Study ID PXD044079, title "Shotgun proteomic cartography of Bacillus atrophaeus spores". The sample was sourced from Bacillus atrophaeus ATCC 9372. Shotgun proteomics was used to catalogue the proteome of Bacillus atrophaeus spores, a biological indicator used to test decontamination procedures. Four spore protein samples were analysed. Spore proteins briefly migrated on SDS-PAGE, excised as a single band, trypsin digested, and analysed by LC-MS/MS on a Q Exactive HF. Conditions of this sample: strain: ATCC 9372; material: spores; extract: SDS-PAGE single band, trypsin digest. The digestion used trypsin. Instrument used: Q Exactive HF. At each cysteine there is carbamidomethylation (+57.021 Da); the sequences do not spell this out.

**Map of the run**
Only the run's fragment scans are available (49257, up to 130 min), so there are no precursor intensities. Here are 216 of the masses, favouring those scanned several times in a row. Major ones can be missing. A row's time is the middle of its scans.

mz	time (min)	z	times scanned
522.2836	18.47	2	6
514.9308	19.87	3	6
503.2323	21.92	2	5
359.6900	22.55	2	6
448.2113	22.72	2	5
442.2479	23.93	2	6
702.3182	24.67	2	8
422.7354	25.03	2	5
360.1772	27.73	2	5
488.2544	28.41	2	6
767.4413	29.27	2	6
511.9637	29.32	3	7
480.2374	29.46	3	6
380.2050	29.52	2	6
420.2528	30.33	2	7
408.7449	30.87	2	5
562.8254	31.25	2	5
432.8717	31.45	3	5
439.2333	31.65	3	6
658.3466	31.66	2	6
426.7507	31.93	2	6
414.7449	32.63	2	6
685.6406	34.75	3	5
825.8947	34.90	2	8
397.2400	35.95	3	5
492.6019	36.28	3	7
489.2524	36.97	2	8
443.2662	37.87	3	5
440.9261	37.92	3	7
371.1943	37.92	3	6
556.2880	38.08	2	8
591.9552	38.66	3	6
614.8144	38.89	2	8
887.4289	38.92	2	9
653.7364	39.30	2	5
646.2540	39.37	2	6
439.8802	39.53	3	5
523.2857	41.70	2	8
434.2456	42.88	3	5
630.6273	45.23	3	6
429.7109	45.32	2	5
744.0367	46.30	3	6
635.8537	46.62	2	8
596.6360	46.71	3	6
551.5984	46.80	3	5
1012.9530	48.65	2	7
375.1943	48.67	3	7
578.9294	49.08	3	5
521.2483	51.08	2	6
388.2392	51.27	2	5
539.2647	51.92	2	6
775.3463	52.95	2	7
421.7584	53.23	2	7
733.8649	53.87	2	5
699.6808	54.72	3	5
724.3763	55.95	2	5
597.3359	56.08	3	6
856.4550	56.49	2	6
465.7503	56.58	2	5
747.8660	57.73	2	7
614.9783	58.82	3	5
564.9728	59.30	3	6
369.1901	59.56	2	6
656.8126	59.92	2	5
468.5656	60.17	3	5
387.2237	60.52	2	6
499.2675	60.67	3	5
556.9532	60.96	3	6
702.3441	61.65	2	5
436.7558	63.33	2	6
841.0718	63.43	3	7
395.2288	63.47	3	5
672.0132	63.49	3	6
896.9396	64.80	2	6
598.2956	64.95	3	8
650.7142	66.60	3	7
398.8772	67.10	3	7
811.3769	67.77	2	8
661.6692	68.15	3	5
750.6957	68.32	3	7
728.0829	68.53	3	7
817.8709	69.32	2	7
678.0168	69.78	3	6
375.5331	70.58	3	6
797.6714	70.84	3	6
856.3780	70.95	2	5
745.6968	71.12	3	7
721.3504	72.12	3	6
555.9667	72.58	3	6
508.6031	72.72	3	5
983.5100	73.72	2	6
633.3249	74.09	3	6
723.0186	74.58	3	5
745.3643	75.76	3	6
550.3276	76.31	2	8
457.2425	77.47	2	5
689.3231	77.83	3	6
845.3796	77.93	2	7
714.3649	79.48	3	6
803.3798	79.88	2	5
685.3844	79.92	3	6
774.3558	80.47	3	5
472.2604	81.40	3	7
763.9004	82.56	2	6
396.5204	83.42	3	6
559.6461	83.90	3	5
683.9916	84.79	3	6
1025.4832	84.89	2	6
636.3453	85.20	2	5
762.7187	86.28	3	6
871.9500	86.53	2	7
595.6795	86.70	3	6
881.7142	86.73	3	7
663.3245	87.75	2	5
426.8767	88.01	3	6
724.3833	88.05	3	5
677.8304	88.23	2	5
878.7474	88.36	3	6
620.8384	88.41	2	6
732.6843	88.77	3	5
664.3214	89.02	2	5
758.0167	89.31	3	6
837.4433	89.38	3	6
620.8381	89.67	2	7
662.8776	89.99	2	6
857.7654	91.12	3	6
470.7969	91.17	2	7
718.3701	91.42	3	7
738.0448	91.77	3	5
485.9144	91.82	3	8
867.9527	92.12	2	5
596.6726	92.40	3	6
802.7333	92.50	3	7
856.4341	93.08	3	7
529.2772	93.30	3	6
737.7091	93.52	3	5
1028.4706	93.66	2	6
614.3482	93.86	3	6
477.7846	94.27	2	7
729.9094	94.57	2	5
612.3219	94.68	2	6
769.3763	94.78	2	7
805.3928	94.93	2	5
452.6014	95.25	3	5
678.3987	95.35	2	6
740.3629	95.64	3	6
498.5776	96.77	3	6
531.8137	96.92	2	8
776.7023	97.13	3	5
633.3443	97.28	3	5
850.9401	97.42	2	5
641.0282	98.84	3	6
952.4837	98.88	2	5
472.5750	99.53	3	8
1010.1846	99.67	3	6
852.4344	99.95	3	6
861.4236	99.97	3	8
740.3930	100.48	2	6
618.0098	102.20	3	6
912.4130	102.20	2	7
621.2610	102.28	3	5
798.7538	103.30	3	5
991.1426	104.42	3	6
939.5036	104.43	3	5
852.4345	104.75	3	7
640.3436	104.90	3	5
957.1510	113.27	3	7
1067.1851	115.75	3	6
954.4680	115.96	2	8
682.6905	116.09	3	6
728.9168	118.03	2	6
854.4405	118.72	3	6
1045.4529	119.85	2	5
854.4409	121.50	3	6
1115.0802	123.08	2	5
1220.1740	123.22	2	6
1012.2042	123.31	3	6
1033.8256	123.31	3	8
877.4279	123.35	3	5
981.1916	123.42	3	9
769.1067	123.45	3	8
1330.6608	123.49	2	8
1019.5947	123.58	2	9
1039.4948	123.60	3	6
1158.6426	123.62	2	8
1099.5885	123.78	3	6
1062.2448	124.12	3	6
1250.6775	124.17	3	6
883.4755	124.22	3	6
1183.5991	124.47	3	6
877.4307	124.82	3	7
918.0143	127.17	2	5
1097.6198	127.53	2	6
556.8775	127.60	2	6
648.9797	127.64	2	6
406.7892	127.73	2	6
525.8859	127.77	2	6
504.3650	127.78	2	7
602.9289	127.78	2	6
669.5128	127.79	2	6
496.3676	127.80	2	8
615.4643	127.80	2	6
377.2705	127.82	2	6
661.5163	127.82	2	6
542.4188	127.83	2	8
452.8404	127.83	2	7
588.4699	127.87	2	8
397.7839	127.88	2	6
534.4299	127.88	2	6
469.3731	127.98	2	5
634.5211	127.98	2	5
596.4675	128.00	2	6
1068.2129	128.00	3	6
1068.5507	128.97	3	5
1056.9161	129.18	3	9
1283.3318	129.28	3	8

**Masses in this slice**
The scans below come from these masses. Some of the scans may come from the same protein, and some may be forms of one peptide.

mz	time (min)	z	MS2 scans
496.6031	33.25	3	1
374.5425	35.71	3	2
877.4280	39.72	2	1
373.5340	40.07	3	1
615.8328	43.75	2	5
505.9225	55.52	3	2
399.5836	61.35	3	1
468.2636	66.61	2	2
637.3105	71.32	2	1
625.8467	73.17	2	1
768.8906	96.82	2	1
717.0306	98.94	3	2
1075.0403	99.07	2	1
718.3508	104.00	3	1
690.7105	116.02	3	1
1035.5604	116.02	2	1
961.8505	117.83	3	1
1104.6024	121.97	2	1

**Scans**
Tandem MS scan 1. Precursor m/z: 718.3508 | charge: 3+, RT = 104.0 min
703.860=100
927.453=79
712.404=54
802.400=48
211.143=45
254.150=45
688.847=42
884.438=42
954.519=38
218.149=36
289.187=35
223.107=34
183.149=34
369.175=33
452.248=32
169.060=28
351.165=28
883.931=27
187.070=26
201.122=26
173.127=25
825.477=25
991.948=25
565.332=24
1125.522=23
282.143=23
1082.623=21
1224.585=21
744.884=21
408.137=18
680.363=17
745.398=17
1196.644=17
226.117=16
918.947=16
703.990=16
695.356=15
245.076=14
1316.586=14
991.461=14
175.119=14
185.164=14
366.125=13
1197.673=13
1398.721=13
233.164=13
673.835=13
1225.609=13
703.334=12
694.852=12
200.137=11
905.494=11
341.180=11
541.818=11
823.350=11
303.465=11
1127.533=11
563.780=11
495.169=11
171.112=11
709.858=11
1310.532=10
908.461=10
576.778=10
Candidates: {"EGISYDEYNKELFLYAAK": "near certain"}
Fragment annotation: b2-H2O 169.060, int. GI 171.112, b2 187.070, y2-H2O 200.137, y2-NH3 201.122, y2 218.149, int. DE 245.076, b3-H2O 282.143, y3 289.187, int. SYD 366.125, b4-H2O 369.175, int. YDE 408.137, y4 452.248, int. SYDE 495.169, y9++ 541.818, y5 565.332, y11++ 680.363, y6 712.404, y12++ 744.884, y13++ 802.400, y7 825.477, y14++ 883.931, y14++ isotope 884.438, y15-NH3++ 918.947, y15++ 927.453, y8 954.519, y9 1082.623, y10 1196.644, b11-H2O 1310.532

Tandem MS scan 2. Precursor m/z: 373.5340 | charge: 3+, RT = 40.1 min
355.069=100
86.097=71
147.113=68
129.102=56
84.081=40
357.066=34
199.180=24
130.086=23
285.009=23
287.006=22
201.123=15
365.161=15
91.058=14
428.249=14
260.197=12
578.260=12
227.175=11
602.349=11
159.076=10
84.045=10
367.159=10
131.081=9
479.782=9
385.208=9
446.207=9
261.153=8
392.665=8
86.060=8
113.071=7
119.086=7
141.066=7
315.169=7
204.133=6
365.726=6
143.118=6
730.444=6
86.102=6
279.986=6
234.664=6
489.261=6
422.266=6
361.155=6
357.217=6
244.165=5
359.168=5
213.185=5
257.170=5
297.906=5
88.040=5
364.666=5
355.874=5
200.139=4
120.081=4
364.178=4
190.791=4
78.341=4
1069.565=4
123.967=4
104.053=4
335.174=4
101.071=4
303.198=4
Candidates: {"AKDILDQGMK": "near certain"}
Fragment annotation: imm(Q-NH3) 84.045, imm(K-NH3) 84.081, imm(L/I) 86.097, imm(D) 88.040, imm(Q) 101.071, imm(M) 104.053, y1-H2O 129.102, y1-NH3 130.086, y1 147.113, b2 200.139, b3 315.169, y3 335.174, b4 428.249, y4-NH3 446.207, y5 578.260

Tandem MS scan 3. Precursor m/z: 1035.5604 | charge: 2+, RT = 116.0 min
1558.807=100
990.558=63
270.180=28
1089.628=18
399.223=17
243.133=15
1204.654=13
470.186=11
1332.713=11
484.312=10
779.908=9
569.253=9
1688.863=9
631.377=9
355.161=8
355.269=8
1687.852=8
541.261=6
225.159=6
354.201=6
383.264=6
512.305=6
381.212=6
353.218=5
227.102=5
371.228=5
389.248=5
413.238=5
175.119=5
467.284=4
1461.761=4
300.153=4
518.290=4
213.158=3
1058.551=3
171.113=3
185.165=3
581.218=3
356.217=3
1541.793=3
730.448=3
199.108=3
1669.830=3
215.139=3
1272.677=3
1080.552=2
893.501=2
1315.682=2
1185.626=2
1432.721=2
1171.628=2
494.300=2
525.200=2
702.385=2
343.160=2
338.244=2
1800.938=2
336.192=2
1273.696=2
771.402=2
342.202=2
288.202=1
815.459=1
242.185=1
Candidates: {"LGVLEPEQDVPYVLETIR": "near certain"}
Fragment annotation: b2 171.113, y1 175.119, int. VL-CO 185.165, int. EP-CO 199.108, int. VL 213.158, int. TI 215.139, int. EP 227.102, a3 242.185, int. LE 243.133, b3 270.180, y2 288.202, int. VLE 342.202, int. QDV 343.160, int. PEQ 355.161, a4 355.269, b4 383.264, y3 389.248, int. GVLE 399.223, int. PEQD 470.186, a5 484.312, b5-H2O 494.300, b5 512.305, y4 518.290, int. PEQDV 569.253, y5 631.377, y6 730.448, y13-NH3++ 771.402, y13++ 779.908, y7 893.501, y8 990.558, b10 1080.552, y9 1089.628, y10 1204.654, y11-NH3 1315.682, y11 1332.713, y12 1461.761, y13-NH3 1541.793, y13 1558.807, y14-H2O 1669.830, y14 1687.852, y14 isotope 1688.863, y15 1800.938

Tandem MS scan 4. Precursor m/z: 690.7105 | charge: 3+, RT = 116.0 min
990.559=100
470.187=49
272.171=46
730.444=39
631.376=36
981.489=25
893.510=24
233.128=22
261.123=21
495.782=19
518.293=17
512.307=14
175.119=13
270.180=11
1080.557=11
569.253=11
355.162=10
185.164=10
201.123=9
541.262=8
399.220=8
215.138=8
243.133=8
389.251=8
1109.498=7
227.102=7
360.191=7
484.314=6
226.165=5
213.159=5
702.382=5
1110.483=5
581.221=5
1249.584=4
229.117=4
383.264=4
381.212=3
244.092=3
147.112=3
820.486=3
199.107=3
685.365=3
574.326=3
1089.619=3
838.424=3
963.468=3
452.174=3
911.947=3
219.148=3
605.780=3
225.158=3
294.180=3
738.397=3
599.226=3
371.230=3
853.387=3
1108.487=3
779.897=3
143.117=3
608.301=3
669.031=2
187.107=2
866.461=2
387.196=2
Same neutral mass as scan 3, in a different charge state and at about the same time. Shared peaks include that scan's y1, y3, y4, y5, y6, y7, y8 and y9.
Candidates: {"LGVLEPEQDVPYVLETIR": "near certain"}
Fragment annotation: a2 143.117, y1 175.119, int. VL-CO 185.164, int. EP-CO 199.107, int. VL 213.159, int. TI 215.138, int. EP 227.102, int. PY-CO 233.128, int. LE 243.133, int. QD 244.092, int. PY 261.123, b3 270.180, int. PEQ 355.162, int. VPY 360.191, b4 383.264, y3 389.251, int. GVLE 399.220, int. PEQD 470.187, a5 484.314, y8++ 495.782, b5 512.307, y4 518.293, int. PEQDV 569.253, y5 631.376, y6 730.444, b7 738.397, b8 866.461, y7 893.510, b9-H2O 963.468, b9 981.489, y8 990.559, b10 1080.557, y9 1089.619

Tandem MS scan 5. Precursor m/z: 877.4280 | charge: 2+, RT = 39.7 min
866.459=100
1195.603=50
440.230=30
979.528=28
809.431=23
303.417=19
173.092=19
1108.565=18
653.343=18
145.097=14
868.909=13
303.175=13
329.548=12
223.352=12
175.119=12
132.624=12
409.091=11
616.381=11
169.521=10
Candidates: {"TAEEQSEIGGVNVHQR": "near certain"}
Fragment annotation: a2 145.097, b2 173.092, y1 175.119, y2 303.175, y3 440.230, y5 653.343, y7 809.431, y8 866.459, precursor-NH3++ 868.909, y9 979.528, y10 1108.565, y11 1195.603

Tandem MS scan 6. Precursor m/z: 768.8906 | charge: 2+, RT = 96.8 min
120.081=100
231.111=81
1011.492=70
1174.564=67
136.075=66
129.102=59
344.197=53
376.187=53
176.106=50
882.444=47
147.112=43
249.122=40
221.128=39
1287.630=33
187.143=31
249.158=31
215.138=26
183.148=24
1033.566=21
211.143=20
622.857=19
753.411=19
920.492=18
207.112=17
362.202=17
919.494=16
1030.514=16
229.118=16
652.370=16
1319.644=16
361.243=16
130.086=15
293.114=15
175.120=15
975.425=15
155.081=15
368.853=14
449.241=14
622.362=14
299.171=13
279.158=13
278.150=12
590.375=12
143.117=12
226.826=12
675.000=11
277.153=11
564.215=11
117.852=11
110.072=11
Candidates: {"FTLYEETYQTLK with an M+1 precursor": "near certain"}
Fragment annotation: imm(F) 120.081, y1-H2O 129.102, y1-NH3 130.086, imm(Y) 136.075, y1 147.112, int. TL-CO 187.143, int. TL 215.138, a2 221.128, b2-H2O 231.111, b2 249.122, int. LY-CO 249.158, int. LY 277.153, int. YE 293.114, b3-H2O 344.197, y3 361.243, b3 362.202, y5 652.370, y6 753.411, y7 882.444, y8 1011.492, y9 1174.564, y10 1287.630

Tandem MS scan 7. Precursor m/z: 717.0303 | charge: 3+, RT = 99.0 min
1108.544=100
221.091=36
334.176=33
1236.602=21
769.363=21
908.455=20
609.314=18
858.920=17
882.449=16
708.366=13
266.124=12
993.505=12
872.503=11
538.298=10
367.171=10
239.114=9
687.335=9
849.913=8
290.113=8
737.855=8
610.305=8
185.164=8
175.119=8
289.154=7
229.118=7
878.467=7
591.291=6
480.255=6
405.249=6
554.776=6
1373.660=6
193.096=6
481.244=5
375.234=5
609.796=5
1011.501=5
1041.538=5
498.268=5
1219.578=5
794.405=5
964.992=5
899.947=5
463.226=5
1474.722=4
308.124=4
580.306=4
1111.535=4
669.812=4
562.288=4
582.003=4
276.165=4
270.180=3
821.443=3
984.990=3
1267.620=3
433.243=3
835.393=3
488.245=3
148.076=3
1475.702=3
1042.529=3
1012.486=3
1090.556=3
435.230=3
Candidates: {"YGLVEITHQPELCAYVTR": "near certain"}
Fragment annotation: y1 175.119, a2 193.096, b2 221.091, int. VE 229.118, int. TH 239.114, int. HQ 266.124, int. GLV 270.180, y2 276.165, b3 334.176, int. THQ 367.171, y3 375.234, a4 405.249, b4 433.243, int. ITHQ 480.255, y4 538.298, y9++ 554.776, b5 562.288, y10-H2O++ 609.796, y11++ 687.335, y12++ 737.855, y6 769.363, y13++ 794.405, y14-H2O++ 849.913, y14++ 858.920, y7 882.449, y15-NH3++ 899.947, y15++ 908.455, y16++ 964.992, y17-NH3++ 984.990, y17++ 993.505, y8 1011.501, b9 1041.538, y9 1108.544, y10-NH3 1219.578, y10 1236.602, b11 1267.620, y11 1373.660, y12 1474.722

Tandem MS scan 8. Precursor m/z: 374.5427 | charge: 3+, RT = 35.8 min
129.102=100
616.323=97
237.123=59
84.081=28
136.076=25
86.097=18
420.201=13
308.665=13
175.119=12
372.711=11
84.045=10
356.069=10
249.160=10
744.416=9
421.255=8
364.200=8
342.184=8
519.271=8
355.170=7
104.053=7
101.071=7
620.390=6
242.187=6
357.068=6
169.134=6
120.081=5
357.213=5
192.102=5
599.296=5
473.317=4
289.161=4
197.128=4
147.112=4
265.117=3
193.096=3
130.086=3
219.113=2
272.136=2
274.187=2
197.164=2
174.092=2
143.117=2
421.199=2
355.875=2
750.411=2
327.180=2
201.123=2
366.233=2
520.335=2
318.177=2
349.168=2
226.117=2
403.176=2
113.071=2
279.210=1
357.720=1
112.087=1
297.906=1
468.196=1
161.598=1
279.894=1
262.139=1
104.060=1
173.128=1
Candidates: {"TYIKPVMNR": "near certain"}
Fragment annotation: imm(K-NH3) 84.081, imm(L/I) 86.097, imm(M) 104.053, imm(R-NH3) 112.087, imm(Y) 136.076, int. PV-CO 169.134, y1 175.119, int. PV 197.128, a2 237.123, int. IK 242.187, b2 265.117, y2-NH3 272.136, y2 289.161, y5++ 308.665, y6-NH3++ 364.200, y6++ 372.711, y3-NH3 403.176, y3 420.201, y4 519.271, y5-NH3 599.296, y5 616.323, y6 744.416

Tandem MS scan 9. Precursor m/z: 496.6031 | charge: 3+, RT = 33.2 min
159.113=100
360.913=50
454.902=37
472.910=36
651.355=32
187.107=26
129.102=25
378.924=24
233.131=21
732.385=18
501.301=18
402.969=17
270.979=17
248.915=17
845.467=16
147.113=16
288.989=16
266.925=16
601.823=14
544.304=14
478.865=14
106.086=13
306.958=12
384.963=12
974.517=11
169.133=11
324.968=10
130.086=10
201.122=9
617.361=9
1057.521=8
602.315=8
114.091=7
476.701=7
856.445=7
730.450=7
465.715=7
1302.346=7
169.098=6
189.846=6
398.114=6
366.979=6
Candidates: {"SVVDIEDTKPKEK": "near certain"}
Fragment annotation: y1-H2O 129.102, y1-NH3 130.086, y1 147.113, a2 159.113, b2-H2O 169.098, b2 187.107, y4 501.301, y9++ 544.304, y10++ 601.823, y11++ 651.355, y6 730.450, y7 845.467, y8 974.517

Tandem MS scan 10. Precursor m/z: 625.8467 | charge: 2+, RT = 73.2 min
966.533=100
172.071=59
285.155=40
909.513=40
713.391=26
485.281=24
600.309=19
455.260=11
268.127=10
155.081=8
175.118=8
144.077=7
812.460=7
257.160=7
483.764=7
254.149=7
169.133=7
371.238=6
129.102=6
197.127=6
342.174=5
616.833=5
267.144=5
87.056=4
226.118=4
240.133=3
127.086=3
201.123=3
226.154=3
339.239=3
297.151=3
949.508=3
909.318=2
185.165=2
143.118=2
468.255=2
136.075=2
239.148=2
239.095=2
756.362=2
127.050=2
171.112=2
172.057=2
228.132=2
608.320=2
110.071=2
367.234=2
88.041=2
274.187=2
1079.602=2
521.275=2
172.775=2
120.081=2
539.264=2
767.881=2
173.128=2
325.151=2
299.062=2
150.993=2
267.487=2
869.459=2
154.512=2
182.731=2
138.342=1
Candidates: {"NGIGPVIDNPVR": "near certain"}
Fragment annotation: a1 87.056, int. GP-CO 127.086, int. GI-CO 143.118, a2 144.077, int. GP 155.081, int. PV-CO 169.133, int. GI 171.112, b2 172.071, y1 175.118, int. PV 197.127, int. GIG 228.132, int. GPV 254.149, a3 257.160, b3-H2O 267.144, b3-NH3 268.127, y2 274.187, b3 285.155, b4-NH3 325.151, b4 342.174, int. IGPV 367.234, y3 371.238, y8++ 455.260, y4-NH3 468.255, y4 485.281, b6-NH3 521.275, y5 600.309, precursor-H2O++ 616.833, y6 713.391, y7 812.460, y8 909.513, y9-NH3 949.508, y9 966.533

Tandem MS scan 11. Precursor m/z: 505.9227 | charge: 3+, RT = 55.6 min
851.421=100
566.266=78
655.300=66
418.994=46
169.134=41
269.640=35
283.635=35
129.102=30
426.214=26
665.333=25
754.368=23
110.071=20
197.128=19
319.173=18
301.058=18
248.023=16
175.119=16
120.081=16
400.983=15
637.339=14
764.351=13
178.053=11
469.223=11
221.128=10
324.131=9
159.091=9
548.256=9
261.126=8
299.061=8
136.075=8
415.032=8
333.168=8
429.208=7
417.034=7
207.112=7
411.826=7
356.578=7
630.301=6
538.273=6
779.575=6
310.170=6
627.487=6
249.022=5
Candidates: {"GGKADHVPVWYMR": "near certain"}
Fragment annotation: imm(H) 110.071, imm(Y) 136.075, imm(W) 159.091, int. VP-CO 169.134, y1 175.119, int. VP 197.128, b6++ 283.635, int. ADH 324.131, b7++ 333.168, y6++ 426.214, b5 429.208, y3 469.223, a6 538.273, b6-H2O 548.256, b6 566.266, a7 637.339, y4 655.300, b7 665.333, y5 754.368, y6 851.421

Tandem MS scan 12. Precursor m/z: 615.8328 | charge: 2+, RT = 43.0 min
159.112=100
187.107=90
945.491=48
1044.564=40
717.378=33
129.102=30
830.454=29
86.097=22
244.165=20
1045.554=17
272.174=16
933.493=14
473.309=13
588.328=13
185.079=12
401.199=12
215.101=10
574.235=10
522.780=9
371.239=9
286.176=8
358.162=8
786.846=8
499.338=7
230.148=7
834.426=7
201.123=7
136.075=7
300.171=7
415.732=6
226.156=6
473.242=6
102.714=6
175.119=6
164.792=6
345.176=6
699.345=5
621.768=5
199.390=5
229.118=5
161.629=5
Compared with scan 9, this peptide measures about 257.14 Da lighter. The peaks in common include that scan's b2. Moved by the same mass, divided by the ion's charge: scan 9's y4 to 244.165 (y2 here), y6 to 473.309 (y4 here), y7 to 588.328 (y5 here), y8 to 717.378 (y6 here), y9++ to 415.732 (y7++ here).
Candidates: {"SVVDIEDTKPK": "near certain"}
Fragment annotation: imm(L/I) 86.097, y1-H2O 129.102, a2 159.112, b2 187.107, int. DI-CO 201.123, int. VD 215.101, y2-H2O 226.156, int. DI 229.118, int. TK 230.148, y2 244.165, b3 286.176, int. DTK 345.176, int. DIE 358.162, b4 401.199, y7++ 415.732, y8++ 473.242, y4 473.309, y9++ 522.780, y5 588.328, y6 717.378, y7 830.454, y8 945.491, y9 1044.564

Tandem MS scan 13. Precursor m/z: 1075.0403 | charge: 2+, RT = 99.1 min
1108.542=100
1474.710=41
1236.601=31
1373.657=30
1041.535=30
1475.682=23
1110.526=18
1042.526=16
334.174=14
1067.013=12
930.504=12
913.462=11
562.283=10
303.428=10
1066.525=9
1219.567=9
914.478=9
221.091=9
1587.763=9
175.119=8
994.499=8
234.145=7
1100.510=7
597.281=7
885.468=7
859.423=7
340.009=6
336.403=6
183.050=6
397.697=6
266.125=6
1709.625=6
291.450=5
The same neutral mass as scan 7, in a different charge state and at about the same time. The peaks in common include scan 7's b3, b5, b9, y1, y9, y10, y11 and y12.
Candidates: {"YGLVEITHQPELCAYVTR": "very likely"}
Fragment annotation: y1 175.119, b2 221.091, int. HQ 266.125, b3 334.174, b5 562.283, b8 913.462, b9 1041.535, precursor-NH3++ 1066.525, y9 1108.542, y10-NH3 1219.567, y10 1236.601, y11 1373.657, y12 1474.710

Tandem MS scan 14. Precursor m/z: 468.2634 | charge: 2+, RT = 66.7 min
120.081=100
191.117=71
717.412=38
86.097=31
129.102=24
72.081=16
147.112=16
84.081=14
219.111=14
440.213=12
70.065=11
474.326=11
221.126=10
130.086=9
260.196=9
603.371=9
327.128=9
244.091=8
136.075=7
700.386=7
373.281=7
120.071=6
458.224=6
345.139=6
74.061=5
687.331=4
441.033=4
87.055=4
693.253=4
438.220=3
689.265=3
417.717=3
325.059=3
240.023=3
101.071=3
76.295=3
Candidates: {"AFNETLLK": "near certain"}
Fragment annotation: imm(T) 74.061, imm(K-NH3) 84.081, imm(L/I) 86.097, imm(N) 87.055, imm(F) 120.081, y1-H2O 129.102, y1-NH3 130.086, y1 147.112, a2 191.117, b2 219.111, int. NE 244.091, y2 260.196, int. NET-H2O 327.128, int. NET 345.139, y3 373.281, int. NETL 458.224, y4 474.326, y5 603.371, y6-NH3 700.386, y6 717.412

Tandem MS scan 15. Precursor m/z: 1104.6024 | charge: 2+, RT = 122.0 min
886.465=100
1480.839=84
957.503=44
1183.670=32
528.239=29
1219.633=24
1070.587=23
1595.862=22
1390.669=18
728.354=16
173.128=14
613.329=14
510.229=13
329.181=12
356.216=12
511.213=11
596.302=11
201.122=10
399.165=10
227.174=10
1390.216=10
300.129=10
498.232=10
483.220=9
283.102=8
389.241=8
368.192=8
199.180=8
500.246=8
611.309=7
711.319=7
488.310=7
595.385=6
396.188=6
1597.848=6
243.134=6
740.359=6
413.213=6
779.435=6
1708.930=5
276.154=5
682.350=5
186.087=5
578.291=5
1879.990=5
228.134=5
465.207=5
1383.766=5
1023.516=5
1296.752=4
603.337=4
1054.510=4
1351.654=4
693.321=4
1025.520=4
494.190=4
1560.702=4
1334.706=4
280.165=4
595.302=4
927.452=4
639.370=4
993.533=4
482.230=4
Candidates: {"TVQGNLDPSILLAPWDVIEK": "near certain"}
Fragment annotation: a2 173.128, int. QG 186.087, int. IL-CO 199.180, b2 201.122, int. IL 227.174, int. VQ 228.134, int. IE 243.134, y2 276.154, int. QGN 300.129, b3 329.181, b4-H2O 368.192, y3 389.241, int. PWD 399.165, int. QGNL 413.213, b5-H2O 482.230, b5-NH3 483.220, y4 488.310, int. PWDV 498.232, b5 500.246, b6-NH3 596.302, y5 603.337, b6 613.329, b7-NH3 711.319, b7 728.354, int. PWDVIE 740.359, y7 886.465, y8 957.503, b10 1025.520, y9 1070.587, y10 1183.670, y11 1296.752, y13 1480.839, y14 1595.862, y15 1708.930, y17 1879.990

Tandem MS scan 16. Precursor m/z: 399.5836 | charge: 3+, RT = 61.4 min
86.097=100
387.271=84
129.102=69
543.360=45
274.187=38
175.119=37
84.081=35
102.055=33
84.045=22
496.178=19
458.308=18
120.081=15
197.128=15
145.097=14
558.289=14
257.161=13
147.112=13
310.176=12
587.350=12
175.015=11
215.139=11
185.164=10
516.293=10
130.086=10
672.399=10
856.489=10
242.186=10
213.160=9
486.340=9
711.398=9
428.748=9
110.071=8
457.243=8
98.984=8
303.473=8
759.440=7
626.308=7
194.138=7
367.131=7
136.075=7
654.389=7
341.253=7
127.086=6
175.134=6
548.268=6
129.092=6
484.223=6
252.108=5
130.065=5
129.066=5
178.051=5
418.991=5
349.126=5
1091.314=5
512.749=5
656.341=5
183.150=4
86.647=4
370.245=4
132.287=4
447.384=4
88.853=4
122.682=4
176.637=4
Candidates: {"IKVPSEGVLVR": "near certain"}
Fragment annotation: imm(E-H2O) 84.045, imm(K-NH3) 84.081, imm(L/I) 86.097, imm(E) 102.055, y1 175.119, int. VL-CO 185.164, y3++ 194.138, int. VP 197.128, int. VL 213.160, b2 242.186, y2-NH3 257.161, y2 274.187, b3 341.253, y3-NH3 370.245, y3 387.271, y8++ 428.748, y4 486.340, y5 543.360, b6 654.389, y6 672.399, b7 711.398, y7 759.440, y8 856.489

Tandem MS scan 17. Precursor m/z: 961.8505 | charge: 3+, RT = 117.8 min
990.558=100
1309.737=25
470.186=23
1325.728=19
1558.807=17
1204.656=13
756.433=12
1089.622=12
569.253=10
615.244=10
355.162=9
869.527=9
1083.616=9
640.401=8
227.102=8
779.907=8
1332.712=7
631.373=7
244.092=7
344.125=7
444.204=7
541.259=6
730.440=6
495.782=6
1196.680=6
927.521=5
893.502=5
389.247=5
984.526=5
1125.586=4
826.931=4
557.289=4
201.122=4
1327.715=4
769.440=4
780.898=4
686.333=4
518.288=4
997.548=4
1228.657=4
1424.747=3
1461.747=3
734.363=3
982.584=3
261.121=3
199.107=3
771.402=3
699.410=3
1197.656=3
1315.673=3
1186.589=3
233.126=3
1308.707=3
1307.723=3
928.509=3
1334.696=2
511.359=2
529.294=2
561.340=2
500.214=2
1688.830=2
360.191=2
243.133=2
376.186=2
Against scan 4, the neutral mass is about 813.42 Da heavier. Recurring here: that scan's y3, y4, y5, y6, y7, y8, y8++ and y9. Moved by the same mass: that scan's b4 to 1196.680 (b11 here), b5 to 1325.728 (b12 here).
Candidates: {"SLQDIEKLGVLEPEQDVPYVLETIR": "near certain"}
Fragment annotation: int. EP-CO 199.107, b2 201.122, int. EP 227.102, int. PY-CO 233.126, int. IE 243.133, int. QD 244.092, int. PY 261.121, int. PEQ 355.162, int. VPY 360.191, y3 389.247, b4 444.204, int. PEQD 470.186, y8++ 495.782, y4 518.288, a5 529.294, b5 557.289, int. PEQDV 569.253, y5 631.373, b6 686.333, y6 730.440, y13-NH3++ 771.402, y13++ 779.907, y7 893.502, b8 927.521, b9 984.526, y8 990.558, y9 1089.622, b11 1196.680, y10 1204.656, b12-H2O 1307.723, b12-NH3 1308.707, y11-NH3 1315.673, b12 1325.728, y11 1332.712, y12 1461.747, y13 1558.807

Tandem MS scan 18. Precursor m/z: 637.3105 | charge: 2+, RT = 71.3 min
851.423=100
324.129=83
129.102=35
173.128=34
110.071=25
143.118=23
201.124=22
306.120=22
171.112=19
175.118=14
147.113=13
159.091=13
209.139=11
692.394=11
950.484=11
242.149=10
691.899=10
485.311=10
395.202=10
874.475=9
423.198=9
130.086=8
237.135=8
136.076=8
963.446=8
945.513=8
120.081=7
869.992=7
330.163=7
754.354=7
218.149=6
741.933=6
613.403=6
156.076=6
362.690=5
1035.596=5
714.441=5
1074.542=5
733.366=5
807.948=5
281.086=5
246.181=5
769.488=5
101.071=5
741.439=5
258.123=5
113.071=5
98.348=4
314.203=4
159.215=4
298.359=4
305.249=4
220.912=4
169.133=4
Against scan 11, the neutral mass is about 242.14 Da lighter. Shared peaks include that scan's y1 and y6. Shifted by that mass: scan 11's b6 to 324.129 (b3 here), b7 to 423.198 (b4 here).
Candidates: {"ADHVPVWYMR": "very likely"}
Fragment annotation: imm(H) 110.071, imm(Y) 136.076, imm(W) 159.091, y1 175.118, int. HV-CO 209.139, int. HV 237.135, b3-H2O 306.120, b3 324.129, a4 395.202, b4 423.198, y6 851.423, y7 950.484

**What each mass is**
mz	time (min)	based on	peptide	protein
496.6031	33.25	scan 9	SVVDIEDTKPKEK	Morphogenetic protein associated with SpoVID (A0ABM5LZM1)
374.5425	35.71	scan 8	TYIKPVMNR	hemE
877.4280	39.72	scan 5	TAEEQSEIGGVNVHQR	Tetratricopeptide repeat protein (A0ABM5LXW7)
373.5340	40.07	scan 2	AKDILDQGMK	hemE
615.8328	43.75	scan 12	SVVDIEDTKPK	Morphogenetic protein associated with SpoVID (A0ABM5LZM1)
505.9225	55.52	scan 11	GGKADHVPVWYMR	hemE
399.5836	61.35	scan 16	IKVPSEGVLVR	Morphogenetic protein associated with SpoVID (A0ABM5LZM1)
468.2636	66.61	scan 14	AFNETLLK	hemE
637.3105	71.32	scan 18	ADHVPVWYMR	hemE
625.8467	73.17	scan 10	NGIGPVIDNPVR	hemE
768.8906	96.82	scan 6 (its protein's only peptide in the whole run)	FTLYEETYQTLK with an M+1 precursor	YfhO family protein (A0ABM5LU42) (rests on one peptide)
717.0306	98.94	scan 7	YGLVEITHQPELCAYVTR	hemE
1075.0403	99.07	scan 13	YGLVEITHQPELCAYVTR	hemE
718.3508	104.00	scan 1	EGISYDEYNKELFLYAAK	Tetratricopeptide repeat protein (A0ABM5LXW7)
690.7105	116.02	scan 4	LGVLEPEQDVPYVLETIR	hemE
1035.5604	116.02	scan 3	LGVLEPEQDVPYVLETIR	hemE
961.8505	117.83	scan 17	SLQDIEKLGVLEPEQDVPYVLETIR	hemE
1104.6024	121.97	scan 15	TVQGNLDPSILLAPWDVIEK	hemE

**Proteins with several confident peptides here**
- Scans 1 and 5: 2 peptides of Tetratricopeptide repeat protein (BATR1942_09165, A0ABM5LXW7). These scans cover residues 161-176 and 263-280 of its 423 residues.
- Scans 2, 3, 4, 7, 8, 10, 11, 13, 14, 15, 17 and 18: 10 peptides of Uroporphyrinogen decarboxylase (hemE, A0ABM5LUQ1). These scans cover residues 4-11, 15-27, 43-60, 92-128, 219-227, 280-299 and 301-310 of its 351 residues.
- Scans 9, 12 and 16: 3 peptides of Morphogenetic protein associated with SpoVID (BATR1942_11685, A0ABM5LZM1). These scans cover residues 45-55 and 82-94 of its 405 residues.